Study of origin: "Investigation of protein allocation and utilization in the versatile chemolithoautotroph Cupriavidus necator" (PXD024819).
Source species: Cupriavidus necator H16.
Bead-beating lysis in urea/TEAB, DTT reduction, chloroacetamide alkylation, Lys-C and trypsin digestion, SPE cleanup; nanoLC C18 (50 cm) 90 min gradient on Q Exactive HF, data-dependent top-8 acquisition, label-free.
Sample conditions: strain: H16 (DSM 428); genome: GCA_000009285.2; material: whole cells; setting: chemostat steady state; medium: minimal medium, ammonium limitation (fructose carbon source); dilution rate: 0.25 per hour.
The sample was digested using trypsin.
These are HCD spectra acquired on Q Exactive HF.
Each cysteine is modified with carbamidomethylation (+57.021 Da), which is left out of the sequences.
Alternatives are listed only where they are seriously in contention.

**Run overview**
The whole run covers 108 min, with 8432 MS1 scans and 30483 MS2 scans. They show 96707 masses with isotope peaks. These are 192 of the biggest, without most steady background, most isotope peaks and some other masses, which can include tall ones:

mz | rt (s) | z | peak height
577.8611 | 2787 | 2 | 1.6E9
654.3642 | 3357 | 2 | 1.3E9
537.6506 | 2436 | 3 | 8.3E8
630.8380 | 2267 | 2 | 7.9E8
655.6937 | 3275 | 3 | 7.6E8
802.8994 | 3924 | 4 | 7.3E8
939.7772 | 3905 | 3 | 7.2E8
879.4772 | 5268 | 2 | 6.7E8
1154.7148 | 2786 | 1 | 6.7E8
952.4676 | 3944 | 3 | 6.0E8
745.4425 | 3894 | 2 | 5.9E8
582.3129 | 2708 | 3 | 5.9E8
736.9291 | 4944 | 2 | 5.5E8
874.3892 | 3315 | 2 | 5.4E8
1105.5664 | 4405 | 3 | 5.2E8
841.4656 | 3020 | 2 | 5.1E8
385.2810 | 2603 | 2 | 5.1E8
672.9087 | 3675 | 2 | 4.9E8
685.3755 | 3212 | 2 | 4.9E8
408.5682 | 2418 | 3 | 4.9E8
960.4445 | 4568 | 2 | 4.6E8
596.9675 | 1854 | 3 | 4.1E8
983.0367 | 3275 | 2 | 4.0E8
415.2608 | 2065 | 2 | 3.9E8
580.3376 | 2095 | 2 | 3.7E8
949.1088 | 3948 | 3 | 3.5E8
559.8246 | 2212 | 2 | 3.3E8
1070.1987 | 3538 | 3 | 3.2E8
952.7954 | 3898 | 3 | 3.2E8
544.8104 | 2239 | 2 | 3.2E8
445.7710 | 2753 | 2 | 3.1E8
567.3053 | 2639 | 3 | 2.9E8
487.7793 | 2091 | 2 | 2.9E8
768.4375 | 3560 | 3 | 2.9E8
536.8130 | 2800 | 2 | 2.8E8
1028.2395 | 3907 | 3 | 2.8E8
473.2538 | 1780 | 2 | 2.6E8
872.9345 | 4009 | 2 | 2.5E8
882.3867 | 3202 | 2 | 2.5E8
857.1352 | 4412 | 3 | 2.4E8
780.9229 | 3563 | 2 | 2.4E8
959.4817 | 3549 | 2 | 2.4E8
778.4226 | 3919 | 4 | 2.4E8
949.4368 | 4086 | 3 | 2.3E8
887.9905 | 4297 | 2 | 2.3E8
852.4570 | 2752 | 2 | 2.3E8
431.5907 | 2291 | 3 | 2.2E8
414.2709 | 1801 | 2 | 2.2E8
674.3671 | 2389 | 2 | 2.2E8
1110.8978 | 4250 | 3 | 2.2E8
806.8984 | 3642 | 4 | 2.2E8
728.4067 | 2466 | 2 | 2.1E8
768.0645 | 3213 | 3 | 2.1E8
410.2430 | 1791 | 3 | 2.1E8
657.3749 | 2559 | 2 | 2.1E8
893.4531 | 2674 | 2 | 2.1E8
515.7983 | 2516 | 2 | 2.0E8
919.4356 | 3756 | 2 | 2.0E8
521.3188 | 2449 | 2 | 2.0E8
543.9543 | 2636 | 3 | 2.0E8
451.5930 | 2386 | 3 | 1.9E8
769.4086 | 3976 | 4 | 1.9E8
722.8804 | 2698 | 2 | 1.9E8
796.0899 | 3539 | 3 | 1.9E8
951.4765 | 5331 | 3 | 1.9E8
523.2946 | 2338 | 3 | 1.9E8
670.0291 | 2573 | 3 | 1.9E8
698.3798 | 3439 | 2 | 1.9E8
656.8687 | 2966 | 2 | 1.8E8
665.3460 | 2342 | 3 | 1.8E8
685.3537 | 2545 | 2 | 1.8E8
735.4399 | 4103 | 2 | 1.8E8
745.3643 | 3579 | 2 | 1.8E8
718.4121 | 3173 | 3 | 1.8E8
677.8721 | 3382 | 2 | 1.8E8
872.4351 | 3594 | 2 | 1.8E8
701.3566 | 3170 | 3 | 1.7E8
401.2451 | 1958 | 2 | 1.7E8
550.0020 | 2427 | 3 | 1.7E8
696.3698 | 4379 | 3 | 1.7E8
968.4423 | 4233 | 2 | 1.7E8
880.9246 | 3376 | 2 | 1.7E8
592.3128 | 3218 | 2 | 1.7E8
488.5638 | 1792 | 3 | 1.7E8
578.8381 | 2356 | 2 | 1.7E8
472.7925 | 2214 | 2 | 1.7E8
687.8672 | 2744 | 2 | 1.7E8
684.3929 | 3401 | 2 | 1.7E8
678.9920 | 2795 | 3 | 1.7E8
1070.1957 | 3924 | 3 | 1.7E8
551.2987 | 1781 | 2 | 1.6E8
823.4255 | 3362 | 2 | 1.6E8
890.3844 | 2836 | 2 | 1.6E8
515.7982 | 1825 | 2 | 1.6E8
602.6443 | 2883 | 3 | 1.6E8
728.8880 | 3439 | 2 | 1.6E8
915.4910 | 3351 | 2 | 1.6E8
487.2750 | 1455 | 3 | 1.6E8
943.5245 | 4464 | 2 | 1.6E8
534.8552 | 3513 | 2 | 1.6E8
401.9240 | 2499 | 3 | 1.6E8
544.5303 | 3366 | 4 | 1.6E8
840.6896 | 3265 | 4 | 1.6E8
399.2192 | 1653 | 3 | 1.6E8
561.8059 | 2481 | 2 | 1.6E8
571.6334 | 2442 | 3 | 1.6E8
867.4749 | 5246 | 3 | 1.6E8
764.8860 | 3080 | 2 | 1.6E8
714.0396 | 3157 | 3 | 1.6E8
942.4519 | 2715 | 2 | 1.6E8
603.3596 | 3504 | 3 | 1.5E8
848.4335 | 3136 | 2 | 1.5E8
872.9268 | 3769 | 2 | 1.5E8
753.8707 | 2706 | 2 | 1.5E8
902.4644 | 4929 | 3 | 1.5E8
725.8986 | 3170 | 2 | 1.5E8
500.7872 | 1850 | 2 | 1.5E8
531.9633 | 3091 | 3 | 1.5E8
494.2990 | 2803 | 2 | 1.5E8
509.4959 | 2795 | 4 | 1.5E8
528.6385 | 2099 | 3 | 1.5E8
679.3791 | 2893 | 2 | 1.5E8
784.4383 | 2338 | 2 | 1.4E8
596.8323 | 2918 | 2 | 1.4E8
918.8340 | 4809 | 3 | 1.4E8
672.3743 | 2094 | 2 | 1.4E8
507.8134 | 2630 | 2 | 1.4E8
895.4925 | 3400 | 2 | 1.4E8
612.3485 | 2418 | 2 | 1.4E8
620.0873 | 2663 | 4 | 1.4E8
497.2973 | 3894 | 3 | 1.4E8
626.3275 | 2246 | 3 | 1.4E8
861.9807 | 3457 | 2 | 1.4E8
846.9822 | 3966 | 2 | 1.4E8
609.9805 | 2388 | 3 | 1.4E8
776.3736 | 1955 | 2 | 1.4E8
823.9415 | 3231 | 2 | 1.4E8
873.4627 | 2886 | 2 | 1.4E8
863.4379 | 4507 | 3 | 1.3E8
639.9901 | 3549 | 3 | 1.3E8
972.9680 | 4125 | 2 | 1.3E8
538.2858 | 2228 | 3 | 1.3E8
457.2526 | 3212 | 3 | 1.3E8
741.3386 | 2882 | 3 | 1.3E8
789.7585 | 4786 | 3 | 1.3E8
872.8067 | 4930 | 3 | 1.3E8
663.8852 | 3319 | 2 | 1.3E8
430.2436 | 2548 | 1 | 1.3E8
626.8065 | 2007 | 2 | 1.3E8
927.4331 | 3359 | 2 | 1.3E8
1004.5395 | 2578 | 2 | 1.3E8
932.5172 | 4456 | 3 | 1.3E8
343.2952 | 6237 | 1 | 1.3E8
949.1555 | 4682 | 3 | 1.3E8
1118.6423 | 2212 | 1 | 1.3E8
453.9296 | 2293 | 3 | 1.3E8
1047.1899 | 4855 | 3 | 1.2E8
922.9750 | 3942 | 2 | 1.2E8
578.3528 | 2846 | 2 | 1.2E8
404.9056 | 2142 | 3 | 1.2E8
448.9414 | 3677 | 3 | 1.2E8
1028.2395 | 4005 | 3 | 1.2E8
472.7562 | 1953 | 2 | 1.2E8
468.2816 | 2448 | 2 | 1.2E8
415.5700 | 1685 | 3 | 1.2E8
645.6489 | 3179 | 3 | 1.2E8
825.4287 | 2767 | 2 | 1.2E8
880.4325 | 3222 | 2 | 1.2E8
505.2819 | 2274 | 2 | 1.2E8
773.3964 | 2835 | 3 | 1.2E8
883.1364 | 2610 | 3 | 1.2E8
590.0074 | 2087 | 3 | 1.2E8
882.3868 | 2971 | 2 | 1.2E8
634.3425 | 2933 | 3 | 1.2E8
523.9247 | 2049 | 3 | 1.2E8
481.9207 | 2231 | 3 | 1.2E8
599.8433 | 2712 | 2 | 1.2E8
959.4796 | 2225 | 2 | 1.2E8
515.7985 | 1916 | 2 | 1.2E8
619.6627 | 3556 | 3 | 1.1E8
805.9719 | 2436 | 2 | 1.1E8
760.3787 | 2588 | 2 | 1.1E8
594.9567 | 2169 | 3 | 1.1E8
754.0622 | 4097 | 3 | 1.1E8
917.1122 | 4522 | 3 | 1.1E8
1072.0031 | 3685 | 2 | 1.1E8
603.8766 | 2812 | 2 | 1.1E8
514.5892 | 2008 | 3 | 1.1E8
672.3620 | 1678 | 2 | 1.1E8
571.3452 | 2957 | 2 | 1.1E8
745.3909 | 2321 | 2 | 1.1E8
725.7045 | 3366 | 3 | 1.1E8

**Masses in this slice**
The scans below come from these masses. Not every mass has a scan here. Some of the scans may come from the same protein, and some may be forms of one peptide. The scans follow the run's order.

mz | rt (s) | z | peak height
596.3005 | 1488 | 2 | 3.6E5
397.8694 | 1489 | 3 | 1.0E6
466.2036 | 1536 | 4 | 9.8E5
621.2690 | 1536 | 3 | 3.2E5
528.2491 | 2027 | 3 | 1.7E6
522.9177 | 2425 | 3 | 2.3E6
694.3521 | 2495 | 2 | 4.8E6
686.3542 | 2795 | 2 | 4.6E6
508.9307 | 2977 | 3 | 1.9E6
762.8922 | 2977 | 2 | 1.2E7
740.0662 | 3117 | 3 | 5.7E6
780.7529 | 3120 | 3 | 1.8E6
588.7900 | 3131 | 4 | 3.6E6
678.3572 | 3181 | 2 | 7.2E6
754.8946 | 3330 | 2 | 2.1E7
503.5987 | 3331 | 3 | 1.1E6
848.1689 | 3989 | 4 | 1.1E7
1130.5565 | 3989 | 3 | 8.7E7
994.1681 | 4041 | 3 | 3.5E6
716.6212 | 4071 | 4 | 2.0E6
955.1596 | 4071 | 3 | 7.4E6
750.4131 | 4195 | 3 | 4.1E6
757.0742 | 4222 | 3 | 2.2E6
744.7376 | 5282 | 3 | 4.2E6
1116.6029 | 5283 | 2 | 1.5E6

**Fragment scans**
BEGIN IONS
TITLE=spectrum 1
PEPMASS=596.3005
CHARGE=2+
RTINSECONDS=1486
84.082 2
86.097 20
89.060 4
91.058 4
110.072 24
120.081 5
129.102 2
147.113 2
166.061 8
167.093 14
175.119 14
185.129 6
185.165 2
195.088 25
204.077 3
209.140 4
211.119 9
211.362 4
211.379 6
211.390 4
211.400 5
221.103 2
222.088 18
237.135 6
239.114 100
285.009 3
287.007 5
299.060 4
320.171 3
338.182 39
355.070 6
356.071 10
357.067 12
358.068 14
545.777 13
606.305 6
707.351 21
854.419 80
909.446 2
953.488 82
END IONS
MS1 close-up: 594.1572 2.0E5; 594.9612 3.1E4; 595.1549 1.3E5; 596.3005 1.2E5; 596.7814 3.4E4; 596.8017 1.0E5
Peak labels:
- y1 +R, 175.119
- y5, 606.305
- y6 +T, 707.351
- y7 +F, 854.419
- y8 +V, 953.488
- y9++ +H, 545.777
- b2 +TH, 239.114
- b3 +V, 338.182
- b2-H2O, 221.103
- b3-H2O, 320.171
- a2, 211.119
- AL internal, 185.129
- HV-CO internal, 209.140
- HV internal, 237.135
- immonium L/I, 86.097
- immonium H, 110.072
- immonium F, 120.081
Ranked matches: {"THVFTCSALR": "near certain, 99%"}

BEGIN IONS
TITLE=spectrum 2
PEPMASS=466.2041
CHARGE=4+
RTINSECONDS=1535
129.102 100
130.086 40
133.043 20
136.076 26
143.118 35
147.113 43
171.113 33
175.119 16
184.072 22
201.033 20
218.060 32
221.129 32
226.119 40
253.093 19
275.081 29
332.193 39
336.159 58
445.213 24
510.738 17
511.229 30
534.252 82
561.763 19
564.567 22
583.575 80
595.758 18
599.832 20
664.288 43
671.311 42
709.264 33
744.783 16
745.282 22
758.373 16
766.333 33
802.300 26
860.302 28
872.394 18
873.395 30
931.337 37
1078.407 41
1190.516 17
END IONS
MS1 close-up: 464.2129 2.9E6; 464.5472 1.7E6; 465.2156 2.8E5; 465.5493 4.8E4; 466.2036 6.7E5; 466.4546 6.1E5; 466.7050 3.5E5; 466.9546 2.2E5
Peak labels:
- y1 +K, 147.113
- y3 +AN, 332.193
- y5 +SD, 534.252
- y6 +H, 671.311
- y6++, 336.159
- y8++ +AF, 445.213
- y11 +DAD, 1190.516
- y11++, 595.758
- y12++ +H, 664.288
- y14++ +GF, 766.333
- y14+++, 511.229
- y15+++ +C, 564.567
- y16+++ +G, 583.575
- b2 +LG, 171.113
- y1-H2O, 129.102
- y1-NH3, 130.086
- y8-NH3, 872.394
- a2, 143.118
- GC internal, 218.060
- HD internal, 253.093
- GCG internal, 275.081
- immonium C(cam), 133.043
Ranked matches: {"LGCGFHDADAFHSDANK": "near certain, 99%"}

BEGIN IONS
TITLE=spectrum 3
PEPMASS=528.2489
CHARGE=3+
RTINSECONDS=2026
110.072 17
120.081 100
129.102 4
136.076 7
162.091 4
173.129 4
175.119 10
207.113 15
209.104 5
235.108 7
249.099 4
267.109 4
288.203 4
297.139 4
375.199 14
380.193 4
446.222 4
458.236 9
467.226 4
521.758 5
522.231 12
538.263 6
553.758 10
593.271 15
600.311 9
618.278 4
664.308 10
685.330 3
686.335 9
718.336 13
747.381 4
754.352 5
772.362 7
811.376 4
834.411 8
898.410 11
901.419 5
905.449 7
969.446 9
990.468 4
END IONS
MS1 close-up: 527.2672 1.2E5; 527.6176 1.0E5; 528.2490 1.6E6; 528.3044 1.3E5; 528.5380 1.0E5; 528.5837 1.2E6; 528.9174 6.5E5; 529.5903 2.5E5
Peak labels:
- y1 +R, 175.119
- y3 +AE, 375.199
- y4 +M[+15.9949], 522.231
- y5 +A, 593.271
- y5++, 297.139
- y6 +A, 664.308
- y7 +F, 811.376
- y8 +S, 898.410
- y9 +A, 969.446
- y10++ +H, 553.758
- y11++ +E, 618.278
- y13++ +SI, 718.336
- b2 +FS, 235.108
- b6, 685.330
- b7 +S, 772.362
- b9 +FA, 990.468
- y4-CH4SO, 458.236
- y6-CH4SO, 600.311
- y7-CH4SO, 747.381
- y8-CH4SO, 834.411
- y9-CH4SO, 905.449
- y10-CH4SO++, 521.758
- y13-CH4SO++, 686.335
- b7-H2O, 754.352
- b8-H2O, 901.419
- a2, 207.113
- HA internal, 209.104
- EH-H2O internal, 249.099
- EH internal, 267.109
- IEH internal, 380.193
- SIEH internal, 467.226
- immonium H, 110.072
- immonium F, 120.081
Ranked matches: {"FSIEHASFAAM[+15.9949]AER": "near certain, 99%"}

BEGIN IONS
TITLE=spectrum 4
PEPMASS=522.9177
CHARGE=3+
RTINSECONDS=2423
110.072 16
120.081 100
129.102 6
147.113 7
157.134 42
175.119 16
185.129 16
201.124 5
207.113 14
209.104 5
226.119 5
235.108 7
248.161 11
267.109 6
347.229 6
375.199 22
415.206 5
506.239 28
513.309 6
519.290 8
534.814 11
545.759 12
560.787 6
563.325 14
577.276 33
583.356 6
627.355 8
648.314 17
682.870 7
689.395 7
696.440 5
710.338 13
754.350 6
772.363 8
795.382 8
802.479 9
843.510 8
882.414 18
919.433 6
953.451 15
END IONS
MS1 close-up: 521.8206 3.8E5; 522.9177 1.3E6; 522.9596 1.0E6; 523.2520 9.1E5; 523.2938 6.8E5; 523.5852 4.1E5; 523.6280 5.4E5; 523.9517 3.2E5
Against scan 3, the neutral mass is about 15.99 Da lighter. Shared peaks include scan 3's b2, b7, y1 and y3. Moved by the same mass: scan 3's y4 to 506.239, y5 to 577.276, y6 to 648.314, y7 to 795.382, y8 to 882.414.
Peak labels:
- y1 +R, 175.119
- y3 +AE, 375.199
- y4 +M, 506.239
- y5 +A, 577.276
- y6 +A, 648.314
- y7 +F, 795.382
- y8 +S, 882.414
- y9 +A, 953.451
- y10++ +H, 545.759
- y13++ +SIE, 710.338
- b2 +FS, 235.108
- b7, 772.363
- b8 +F, 919.433
- b7-H2O, 754.350
- a2, 207.113
- SI internal, 201.124
- HA internal, 209.104
- EH internal, 267.109
- immonium H, 110.072
- immonium F, 120.081
Ranked matches: {"FSIEHASFAAMAER": "near certain, 99%"}

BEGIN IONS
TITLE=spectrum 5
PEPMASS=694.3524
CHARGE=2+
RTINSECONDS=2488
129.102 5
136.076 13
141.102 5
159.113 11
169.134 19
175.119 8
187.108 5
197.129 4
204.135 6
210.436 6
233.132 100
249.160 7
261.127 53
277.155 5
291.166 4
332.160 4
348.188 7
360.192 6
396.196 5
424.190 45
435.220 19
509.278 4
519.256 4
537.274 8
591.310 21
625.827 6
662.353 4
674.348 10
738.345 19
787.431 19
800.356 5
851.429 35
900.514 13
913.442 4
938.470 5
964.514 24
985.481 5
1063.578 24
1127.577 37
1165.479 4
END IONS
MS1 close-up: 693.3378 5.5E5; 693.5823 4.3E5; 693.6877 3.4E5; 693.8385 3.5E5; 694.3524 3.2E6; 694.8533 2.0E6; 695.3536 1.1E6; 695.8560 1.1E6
Peak labels:
- y2 +GK, 204.135
- y3 +S, 291.166
- y4 +G, 348.188
- y5 +S, 435.220
- y7 +GV, 591.310
- y8 +M[+15.9949], 738.345
- y9 +L, 851.429
- y10 +I, 964.514
- y11 +Y, 1127.577
- b2 +M[+15.9949]I, 261.127
- b3 +Y, 424.190
- b4 +I, 537.274
- y1-H2O, 129.102
- y2-NH3, 187.108
- y8-CH4SO, 674.348
- y9-CH4SO, 787.431
- y10-CH4SO, 900.514
- y11-CH4SO, 1063.578
- b2-CH4SO, 197.129
- b3-CH4SO, 360.192
- a2, 233.132
- a3, 396.196
- a4, 509.278
- parent-CH4SO++, 662.353
- IY-CO internal, 249.160
- IY internal, 277.155
- immonium Y, 136.076
Ranked matches: {"M[+15.9949]IYILM[+15.9949]GVSGSGK": "near certain, 99%"}

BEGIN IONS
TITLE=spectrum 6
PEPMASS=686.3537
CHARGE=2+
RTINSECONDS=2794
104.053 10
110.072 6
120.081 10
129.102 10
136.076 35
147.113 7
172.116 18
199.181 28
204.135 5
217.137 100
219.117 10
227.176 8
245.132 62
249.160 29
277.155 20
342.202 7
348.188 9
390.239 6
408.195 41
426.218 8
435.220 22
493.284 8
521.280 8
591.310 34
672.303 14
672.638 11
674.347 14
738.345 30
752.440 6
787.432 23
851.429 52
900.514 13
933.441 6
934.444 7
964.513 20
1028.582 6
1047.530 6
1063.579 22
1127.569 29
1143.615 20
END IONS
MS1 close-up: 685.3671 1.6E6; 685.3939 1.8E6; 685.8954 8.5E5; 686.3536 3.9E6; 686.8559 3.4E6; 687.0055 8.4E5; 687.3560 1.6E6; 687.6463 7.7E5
Compared with scan 5, the neutral mass is about 16.00 Da lighter. The peaks in common include that scan's y2, y4, y5, y7, y8, y9, y10 and y11. Shifted by that mass: that scan's b2 to 245.132, b3 to 408.195, b4 to 521.280.
Peak labels:
- y1 +K, 147.113
- y2 +G, 204.135
- y4 +GS, 348.188
- y5 +S, 435.220
- y7 +GV, 591.310
- y8 +M[+15.9949], 738.345
- y9 +L, 851.429
- y9++, 426.218
- y10 +I, 964.513
- y11 +Y, 1127.569
- b2 +MI, 245.132
- b3 +Y, 408.195
- b4 +I, 521.280
- y1-H2O, 129.102
- y8-CH4SO, 674.347
- y9-CH4SO, 787.432
- y10-CH4SO, 900.514
- y11-CH4SO, 1063.579
- a2, 217.137
- a4, 493.284
- IL-CO internal, 199.181
- IL internal, 227.176
- IY-CO internal, 249.160
- IY internal, 277.155
- IYI internal, 390.239
- immonium M, 104.053
- immonium Y, 136.076
Ranked matches: {"MIYILM[+15.9949]GVSGSGK": "near certain, 99%"}

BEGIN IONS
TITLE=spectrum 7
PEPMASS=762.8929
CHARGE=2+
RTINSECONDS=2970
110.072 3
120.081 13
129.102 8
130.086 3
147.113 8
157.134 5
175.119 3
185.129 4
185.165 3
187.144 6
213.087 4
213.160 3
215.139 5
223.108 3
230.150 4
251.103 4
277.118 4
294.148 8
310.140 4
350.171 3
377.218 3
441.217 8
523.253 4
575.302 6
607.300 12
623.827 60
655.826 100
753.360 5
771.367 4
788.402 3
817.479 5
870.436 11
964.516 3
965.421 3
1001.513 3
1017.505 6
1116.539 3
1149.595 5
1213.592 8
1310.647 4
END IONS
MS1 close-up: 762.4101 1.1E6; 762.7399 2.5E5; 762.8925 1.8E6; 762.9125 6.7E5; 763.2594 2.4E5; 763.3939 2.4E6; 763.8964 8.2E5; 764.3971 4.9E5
Peak labels:
- y1 +K, 147.113
- y2 +M[+15.9949], 294.148
- y3 +F, 441.217
- y6 +TFV, 788.402
- y9 +GGV, 1001.513
- y10 +D, 1116.539
- y11 +P, 1213.592
- y11++, 607.300
- y12 +P, 1310.647
- y12++, 655.826
- b2 +LT, 215.139
- y1-H2O, 129.102
- y1-NH3, 130.086
- y2-CH4SO, 230.150
- y2-NH3, 277.118
- y3-CH4SO, 377.218
- y4-NH3, 523.253
- y7-NH3, 870.436
- y11-CH4SO, 1149.595
- y11-CH4SO++, 575.302
- y12-CH4SO++, 623.827
- a2, 187.144
- PD internal, 213.087
- PPD internal, 310.140
- immonium F, 120.081
Ranked matches: {"LTPPDGGVTFVFM[+15.9949]K": "near certain, 99%"}

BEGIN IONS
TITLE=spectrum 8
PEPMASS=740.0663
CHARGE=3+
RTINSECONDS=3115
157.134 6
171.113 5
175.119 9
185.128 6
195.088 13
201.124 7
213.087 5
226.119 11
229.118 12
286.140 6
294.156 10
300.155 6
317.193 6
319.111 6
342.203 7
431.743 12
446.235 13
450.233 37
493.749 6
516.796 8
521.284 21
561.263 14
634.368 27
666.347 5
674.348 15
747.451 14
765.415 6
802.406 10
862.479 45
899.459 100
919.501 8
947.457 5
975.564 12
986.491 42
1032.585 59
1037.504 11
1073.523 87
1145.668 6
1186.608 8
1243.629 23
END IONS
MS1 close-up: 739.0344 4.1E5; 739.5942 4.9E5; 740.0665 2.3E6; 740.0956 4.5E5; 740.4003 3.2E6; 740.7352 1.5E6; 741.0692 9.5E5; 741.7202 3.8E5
Peak labels:
- y1 +R, 175.119
- y3 +AA, 317.193
- y4 +E, 446.235
- y5 +D, 561.263
- y6 +I, 674.348
- y7 +Q, 802.406
- y8 +P, 899.459
- y8++, 450.233
- y9 +S, 986.491
- y9++, 493.749
- y10 +S, 1073.523
- y11 +I, 1186.608
- y12 +G, 1243.629
- b2 +GH, 195.088
- b3 +V, 294.156
- b6 +AGV, 521.284
- b7 +L, 634.368
- b8 +L, 747.451
- b9 +D, 862.479
- b9++, 431.743
- b10 +L, 975.564
- b11 +G, 1032.585
- b11++, 516.796
- b12 +I, 1145.668
- VA internal, 171.113
- IS internal, 201.124
- PQ internal, 226.119
- LD internal, 229.118
- DLG internal, 286.140
- LLD internal, 342.203
Ranked matches: {"GHVAGVLLDLGISSPQIDEAAR": "near certain, 99%"}

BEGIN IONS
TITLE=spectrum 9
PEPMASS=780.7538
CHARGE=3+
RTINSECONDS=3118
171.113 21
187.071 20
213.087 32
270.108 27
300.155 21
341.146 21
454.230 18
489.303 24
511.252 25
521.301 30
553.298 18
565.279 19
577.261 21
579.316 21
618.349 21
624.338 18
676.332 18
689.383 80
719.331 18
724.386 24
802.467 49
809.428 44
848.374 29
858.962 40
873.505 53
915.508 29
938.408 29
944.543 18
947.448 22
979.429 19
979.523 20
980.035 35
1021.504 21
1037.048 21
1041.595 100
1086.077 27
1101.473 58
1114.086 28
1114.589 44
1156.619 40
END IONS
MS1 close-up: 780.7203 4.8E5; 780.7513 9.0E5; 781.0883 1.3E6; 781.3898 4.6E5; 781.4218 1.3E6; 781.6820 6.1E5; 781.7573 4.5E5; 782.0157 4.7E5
Peak labels:
- y5, 489.303
- y6 +E, 618.349
- y7 +A, 689.383
- y8 +I, 802.467
- y9 +A, 873.505
- y10 +A, 944.543
- y11 +P, 1041.595
- y11++, 521.301
- y12 +D, 1156.619
- y16++, 809.428
- y17++ +V, 858.962
- y18++ +L, 915.508
- y21++ +DGA, 1037.048
- y23++ +GP, 1114.086
- b2 +LG, 171.113
- b6, 511.252
- b7 +L, 624.338
- PD internal, 213.087
- GPD internal, 270.108
- PDGA internal, 341.146
- PDGAL internal, 454.230
- PDGALV internal, 553.298
- y23++ isotope, 1114.589
Ranked matches: {"LGPDGALVAFDKDPAAIAEAGTIK": "near certain, 99%"}

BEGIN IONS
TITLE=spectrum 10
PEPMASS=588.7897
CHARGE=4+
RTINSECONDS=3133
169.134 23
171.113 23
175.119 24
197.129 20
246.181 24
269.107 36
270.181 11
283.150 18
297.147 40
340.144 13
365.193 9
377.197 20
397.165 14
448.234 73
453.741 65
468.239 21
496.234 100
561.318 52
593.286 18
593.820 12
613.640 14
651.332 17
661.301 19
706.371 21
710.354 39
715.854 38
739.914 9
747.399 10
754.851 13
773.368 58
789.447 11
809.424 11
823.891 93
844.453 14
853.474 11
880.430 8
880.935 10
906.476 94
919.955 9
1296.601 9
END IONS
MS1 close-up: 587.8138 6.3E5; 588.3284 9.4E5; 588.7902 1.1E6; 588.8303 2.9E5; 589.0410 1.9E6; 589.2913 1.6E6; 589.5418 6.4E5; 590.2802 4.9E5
Peak labels:
- y1 +R, 175.119
- y3 +AM, 377.197
- y4 +A, 448.234
- y5 +L, 561.318
- y6 +W, 747.399
- y7 +P, 844.453
- y9++ +RW, 593.820
- y10++ +D, 651.332
- y11++ +E, 715.854
- y12++ +D, 773.368
- y13++ +T, 823.891
- y14++ +L, 880.430
- b2 +MH, 269.107
- b3 +A, 340.144
- b4 +G, 397.165
- b5 +V, 496.234
- b6 +P, 593.286
- b6++, 297.147
- b7 +L, 706.371
- b13++, 754.851
- y15-H2O++, 919.955
- a5, 468.239
- VP-CO internal, 169.134
- VP internal, 197.129
- HAGV internal, 365.193
- y14++ isotope, 880.935
Ranked matches: {"MHAGVPLTDEDRWPWLAAMR": "near certain, 99%"}

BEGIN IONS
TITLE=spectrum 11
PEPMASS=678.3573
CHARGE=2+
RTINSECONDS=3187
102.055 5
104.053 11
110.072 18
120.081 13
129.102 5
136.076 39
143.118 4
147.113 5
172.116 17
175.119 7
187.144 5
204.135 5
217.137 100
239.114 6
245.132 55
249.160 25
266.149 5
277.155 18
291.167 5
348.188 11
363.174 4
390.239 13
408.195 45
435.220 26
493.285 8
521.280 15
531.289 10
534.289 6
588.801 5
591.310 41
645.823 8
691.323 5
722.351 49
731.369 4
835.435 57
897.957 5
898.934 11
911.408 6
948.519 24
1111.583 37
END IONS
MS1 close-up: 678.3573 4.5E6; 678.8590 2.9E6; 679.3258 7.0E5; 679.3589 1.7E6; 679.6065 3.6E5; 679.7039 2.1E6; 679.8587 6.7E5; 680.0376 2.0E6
Against scan 6, the neutral mass is about 15.99 Da lighter. The peaks in common include that scan's b2, b3, b4, y1, y2, y4, y5 and y7. Shifted by that mass: scan 6's y8 to 722.351, y9 to 835.435, y10 to 948.519, y11 to 1111.583.
Peak labels:
- y1 +K, 147.113
- y2 +G, 204.135
- y3 +S, 291.167
- y4 +G, 348.188
- y5 +S, 435.220
- y6 +V, 534.289
- y7 +G, 591.310
- y8 +M, 722.351
- y9 +L, 835.435
- y10 +I, 948.519
- y11 +Y, 1111.583
- b2 +MI, 245.132
- b3 +Y, 408.195
- b4 +I, 521.280
- y1-H2O, 129.102
- a2, 217.137
- a4, 493.285
- IY-CO internal, 249.160
- IY internal, 277.155
- IYI internal, 390.239
- immonium M, 104.053
- immonium Y, 136.076
Ranked matches: {"MIYILMGVSGSGK": "near certain, 99%"}

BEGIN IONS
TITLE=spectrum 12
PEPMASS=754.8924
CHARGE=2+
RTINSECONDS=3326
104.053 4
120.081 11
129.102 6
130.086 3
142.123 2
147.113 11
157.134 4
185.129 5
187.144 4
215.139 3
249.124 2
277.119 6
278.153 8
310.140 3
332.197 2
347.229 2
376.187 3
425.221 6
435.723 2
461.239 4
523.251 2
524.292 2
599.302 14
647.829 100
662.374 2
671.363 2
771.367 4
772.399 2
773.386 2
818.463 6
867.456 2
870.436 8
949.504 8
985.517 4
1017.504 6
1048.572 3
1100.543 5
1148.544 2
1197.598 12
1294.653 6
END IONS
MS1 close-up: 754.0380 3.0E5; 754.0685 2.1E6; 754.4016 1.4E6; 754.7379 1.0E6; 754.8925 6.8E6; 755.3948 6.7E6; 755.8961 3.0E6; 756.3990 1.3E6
Compared with scan 7, the neutral mass is about 16.00 Da lighter. Recurring here: that scan's b2 and y1. Moved by the same mass, divided by the ion's charge: scan 7's y2 to 278.153, y3 to 425.221, y10 to 1100.543, y11 to 1197.598, y11++ to 599.302.
Peak labels:
- y1 +K, 147.113
- y2 +M, 278.153
- y3 +F, 425.221
- y4 +V, 524.292
- y5 +F, 671.363
- y10, 1100.543
- y11 +P, 1197.598
- y11++, 599.302
- y12 +P, 1294.653
- y12++, 647.829
- b2 +LT, 215.139
- y1-H2O, 129.102
- y1-NH3, 130.086
- a2, 187.144
- TF internal, 249.124
- PPD internal, 310.140
- PPDGGV internal, 523.251
- immonium M, 104.053
- immonium F, 120.081
Ranked matches: {"LTPPDGGVTFVFMK": "near certain, 99%"}

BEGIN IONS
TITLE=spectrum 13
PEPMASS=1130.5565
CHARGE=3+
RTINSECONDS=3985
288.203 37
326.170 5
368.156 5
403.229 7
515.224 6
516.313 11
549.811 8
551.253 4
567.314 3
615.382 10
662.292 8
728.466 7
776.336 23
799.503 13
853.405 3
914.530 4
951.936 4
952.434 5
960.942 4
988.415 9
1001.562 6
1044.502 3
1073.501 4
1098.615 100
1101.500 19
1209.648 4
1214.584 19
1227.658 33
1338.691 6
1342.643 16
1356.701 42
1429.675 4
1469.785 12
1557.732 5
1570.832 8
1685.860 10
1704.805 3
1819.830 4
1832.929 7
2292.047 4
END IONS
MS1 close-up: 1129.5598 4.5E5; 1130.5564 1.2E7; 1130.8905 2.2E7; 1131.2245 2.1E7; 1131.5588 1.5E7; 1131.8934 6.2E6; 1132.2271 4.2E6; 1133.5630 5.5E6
Peak labels:
- y2 +IR, 288.203
- y3 +D, 403.229
- y4 +L, 516.313
- y5 +V, 615.382
- y6 +L, 728.466
- y7 +A, 799.503
- y8 +D, 914.530
- y9 +S, 1001.562
- y10 +P, 1098.615
- y10++, 549.811
- y11 +E, 1227.658
- y12 +E, 1356.701
- y13 +L, 1469.785
- y14 +T, 1570.832
- y15 +D, 1685.860
- y16 +F, 1832.929
- b3 +TEH, 368.156
- b4 +F, 515.224
- b5 +F, 662.292
- b6 +N, 776.336
- b8 +PD, 988.415
- b9 +L, 1101.500
- b9++, 551.253
- b10 +L, 1214.584
- b11 +Q, 1342.643
- b12 +S, 1429.675
- b13 +Q, 1557.732
- b14 +F, 1704.805
- b15 +D, 1819.830
- b16++ +T, 960.942
- b19 +LEE, 2292.047
- y11-H2O, 1209.648
- y12-H2O, 1338.691
- b16-H2O++, 951.936
- b16-NH3++, 952.434
- b18-NH3++, 1073.501
- PDL internal, 326.170
- PDLLQ internal, 567.314
Ranked matches: {"TEHFFNPDLLQSQFDTLEEPSDALVLDIR": "near certain, 99%"}

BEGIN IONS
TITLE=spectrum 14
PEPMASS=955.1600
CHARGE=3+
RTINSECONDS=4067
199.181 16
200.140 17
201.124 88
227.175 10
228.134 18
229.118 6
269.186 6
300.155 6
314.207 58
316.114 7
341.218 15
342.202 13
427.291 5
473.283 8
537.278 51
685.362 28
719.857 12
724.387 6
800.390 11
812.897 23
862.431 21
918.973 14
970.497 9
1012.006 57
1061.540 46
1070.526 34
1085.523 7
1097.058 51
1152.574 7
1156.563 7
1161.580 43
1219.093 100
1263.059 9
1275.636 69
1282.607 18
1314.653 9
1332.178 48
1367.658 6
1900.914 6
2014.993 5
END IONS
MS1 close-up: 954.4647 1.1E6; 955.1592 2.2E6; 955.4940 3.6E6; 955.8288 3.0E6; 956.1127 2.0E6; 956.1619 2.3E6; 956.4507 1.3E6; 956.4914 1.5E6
Peak labels:
- y5, 537.278
- y10, 1070.526
- y12 +PD, 1282.607
- y13++ +R, 719.857
- y14++ +W, 812.897
- y15++ +V, 862.431
- y16++ +L, 918.973
- y18++ +DA, 1012.006
- y19++ +V, 1061.540
- y20++ +A, 1097.058
- y21++ +E, 1161.580
- y22++ +D, 1219.093
- y23++ +L, 1275.636
- y24++ +L, 1332.178
- b2 +TV, 201.124
- b3 +L, 314.207
- b4 +L, 427.291
- y21-H2O++, 1152.574
- b7-H2O, 724.387
- LL-CO internal, 199.181
- LL internal, 227.175
- LD internal, 229.118
- EAV internal, 300.155
- DEA internal, 316.114
- LLD internal, 342.202
Ranked matches: {"TVLLDEAVDALVWRPDGVYVDGTFGR": "near certain, 99%"}

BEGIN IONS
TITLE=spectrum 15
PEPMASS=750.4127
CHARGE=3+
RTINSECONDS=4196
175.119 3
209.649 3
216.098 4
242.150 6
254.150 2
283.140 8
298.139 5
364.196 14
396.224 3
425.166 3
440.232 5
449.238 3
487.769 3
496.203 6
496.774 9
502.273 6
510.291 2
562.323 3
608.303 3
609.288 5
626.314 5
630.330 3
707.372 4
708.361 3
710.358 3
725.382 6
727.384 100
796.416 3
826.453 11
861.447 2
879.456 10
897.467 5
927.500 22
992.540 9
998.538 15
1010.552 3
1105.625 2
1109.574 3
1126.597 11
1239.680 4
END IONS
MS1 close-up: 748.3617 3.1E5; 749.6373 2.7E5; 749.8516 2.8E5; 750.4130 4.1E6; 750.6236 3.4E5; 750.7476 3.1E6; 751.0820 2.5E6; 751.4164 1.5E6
Peak labels:
- y1 +R, 175.119
- y6, 502.273
- y7 +Q, 630.330
- y8 +P, 727.384
- y8++, 364.196
- y9 +V, 826.453
- y10 +T, 927.500
- y11 +A, 998.538
- y12 +Q, 1126.597
- y13 +L, 1239.680
- b2 +QS, 216.098
- b6, 626.314
- b7 +V, 725.382
- b8 +A, 796.416
- b9 +T, 897.467
- b10 +I, 1010.552
- y8-NH3, 710.358
- y12-NH3, 1109.574
- b4-NH3, 425.166
- b5-NH3, 496.203
- b6-H2O, 608.303
- b6-NH3, 609.288
- b7-H2O, 707.372
- b7-NH3, 708.361
- b9-H2O, 879.456
- b10-H2O, 992.540
- b11-H2O, 1105.625
- LQ internal, 242.150
- PQG internal, 283.140
- PEA internal, 298.139
- PEALV internal, 510.291
Ranked matches: {"QSPEALVATILQATVPQGAGAAR": "near certain, 99%"}

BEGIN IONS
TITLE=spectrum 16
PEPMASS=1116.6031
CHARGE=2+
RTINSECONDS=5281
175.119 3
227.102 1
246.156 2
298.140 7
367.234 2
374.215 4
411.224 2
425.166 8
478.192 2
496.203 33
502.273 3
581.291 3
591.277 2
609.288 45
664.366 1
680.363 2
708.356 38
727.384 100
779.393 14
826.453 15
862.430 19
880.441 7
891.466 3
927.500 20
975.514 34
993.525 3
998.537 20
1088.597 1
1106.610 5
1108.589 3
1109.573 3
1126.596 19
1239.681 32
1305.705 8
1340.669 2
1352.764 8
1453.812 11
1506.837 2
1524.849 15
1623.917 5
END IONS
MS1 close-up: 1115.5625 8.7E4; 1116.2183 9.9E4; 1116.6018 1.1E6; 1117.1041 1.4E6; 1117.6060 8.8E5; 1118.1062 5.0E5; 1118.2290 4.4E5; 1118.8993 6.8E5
Relative to scan 15, the neutral mass is about 17.02 Da lighter. Shared peaks include scan 15's y1, y6, y8, y9, y10, y11, y12 and y13. Moved by the same mass: scan 15's b6 to 609.288, b7 to 708.356, b8 to 779.393, b9 to 880.441, b10 to 993.525.
Peak labels:
- y1 +R, 175.119
- y2 +A, 246.156
- y4 +GA, 374.215
- y6 +GA, 502.273
- y8 +PQ, 727.384
- y9 +V, 826.453
- y10 +T, 927.500
- y11 +A, 998.537
- y12 +Q, 1126.596
- y13 +L, 1239.681
- y14 +I, 1352.764
- y15 +T, 1453.812
- y16 +A, 1524.849
- y17 +V, 1623.917
- b4, 425.166
- b5 +A, 496.203
- b6 +L, 609.288
- b7 +V, 708.356
- b8 +A, 779.393
- b9 +T, 880.441
- b10 +I, 993.525
- b11 +L, 1106.610
- b13 +QA, 1305.705
- y12-H2O, 1108.589
- y12-NH3, 1109.573
- y16-H2O, 1506.837
- b5-H2O, 478.192
- b6-H2O, 591.277
- b9-H2O, 862.430
- b10-H2O, 975.514
- b11-H2O, 1088.597
- a6, 581.291
- a7, 680.363
- PE internal, 227.102
- PEA internal, 298.140
- PEAL internal, 411.224
Ranked matches: {"[-17.0265]-QSPEALVATILQATVPQGAGAAR": "near certain, 99%"}

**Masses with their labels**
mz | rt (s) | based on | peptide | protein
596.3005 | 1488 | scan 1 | THVFTCSALR | gntK
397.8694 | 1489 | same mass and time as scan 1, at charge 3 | THVFTCSALR | gntK
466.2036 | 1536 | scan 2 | LGCGFHDADAFHSDANK | gntK
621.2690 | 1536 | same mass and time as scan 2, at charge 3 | LGCGFHDADAFHSDANK | gntK
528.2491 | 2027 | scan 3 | FSIEHASFAAM[+15.9949]AER | rsmH
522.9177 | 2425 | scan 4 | FSIEHASFAAMAER | rsmH
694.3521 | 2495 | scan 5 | M[+15.9949]IYILM[+15.9949]GVSGSGK | gntK
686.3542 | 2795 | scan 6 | MIYILM[+15.9949]GVSGSGK | gntK
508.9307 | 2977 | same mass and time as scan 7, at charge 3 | LTPPDGGVTFVFM[+15.9949]K | gntK
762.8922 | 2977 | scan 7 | LTPPDGGVTFVFM[+15.9949]K | gntK
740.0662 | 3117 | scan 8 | GHVAGVLLDLGISSPQIDEAAR | rsmH
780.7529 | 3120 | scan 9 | LGPDGALVAFDKDPAAIAEAGTIK | rsmH
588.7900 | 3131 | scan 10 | MHAGVPLTDEDRWPWLAAMR | gntK
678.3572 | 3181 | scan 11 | MIYILMGVSGSGK | gntK
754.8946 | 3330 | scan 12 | LTPPDGGVTFVFMK | gntK
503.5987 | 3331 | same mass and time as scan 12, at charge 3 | LTPPDGGVTFVFMK | gntK
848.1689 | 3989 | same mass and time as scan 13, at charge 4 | TEHFFNPDLLQSQFDTLEEPSDALVLDIR | gntK
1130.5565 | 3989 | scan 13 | TEHFFNPDLLQSQFDTLEEPSDALVLDIR | gntK
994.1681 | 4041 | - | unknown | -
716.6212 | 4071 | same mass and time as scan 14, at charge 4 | TVLLDEAVDALVWRPDGVYVDGTFGR | rsmH
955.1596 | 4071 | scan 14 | TVLLDEAVDALVWRPDGVYVDGTFGR | rsmH
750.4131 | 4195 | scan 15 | QSPEALVATILQATVPQGAGAAR | gntK
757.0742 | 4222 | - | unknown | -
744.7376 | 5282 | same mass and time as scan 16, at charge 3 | [-17.0265]-QSPEALVATILQATVPQGAGAAR | gntK
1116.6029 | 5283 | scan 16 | [-17.0265]-QSPEALVATILQATVPQGAGAAR | gntK

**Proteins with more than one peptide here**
- Scans 1, 2, 5, 6, 7, 10, 11, 12, 13, 15 and 16: 7 peptides of Gluconokinase (gntK, Q0KCF1). These scans cover residues 14-26, 37-53, 56-75, 87-96, 103-116 and 130-181 of its 181 residues.
- Scans 3, 4, 8, 9 and 14: 4 peptides of Ribosomal RNA small subunit methyltransferase H (rsmH, Q0K6L6). These scans cover residues 16-41, 52-75, 79-92 and 97-118 of its 333 residues.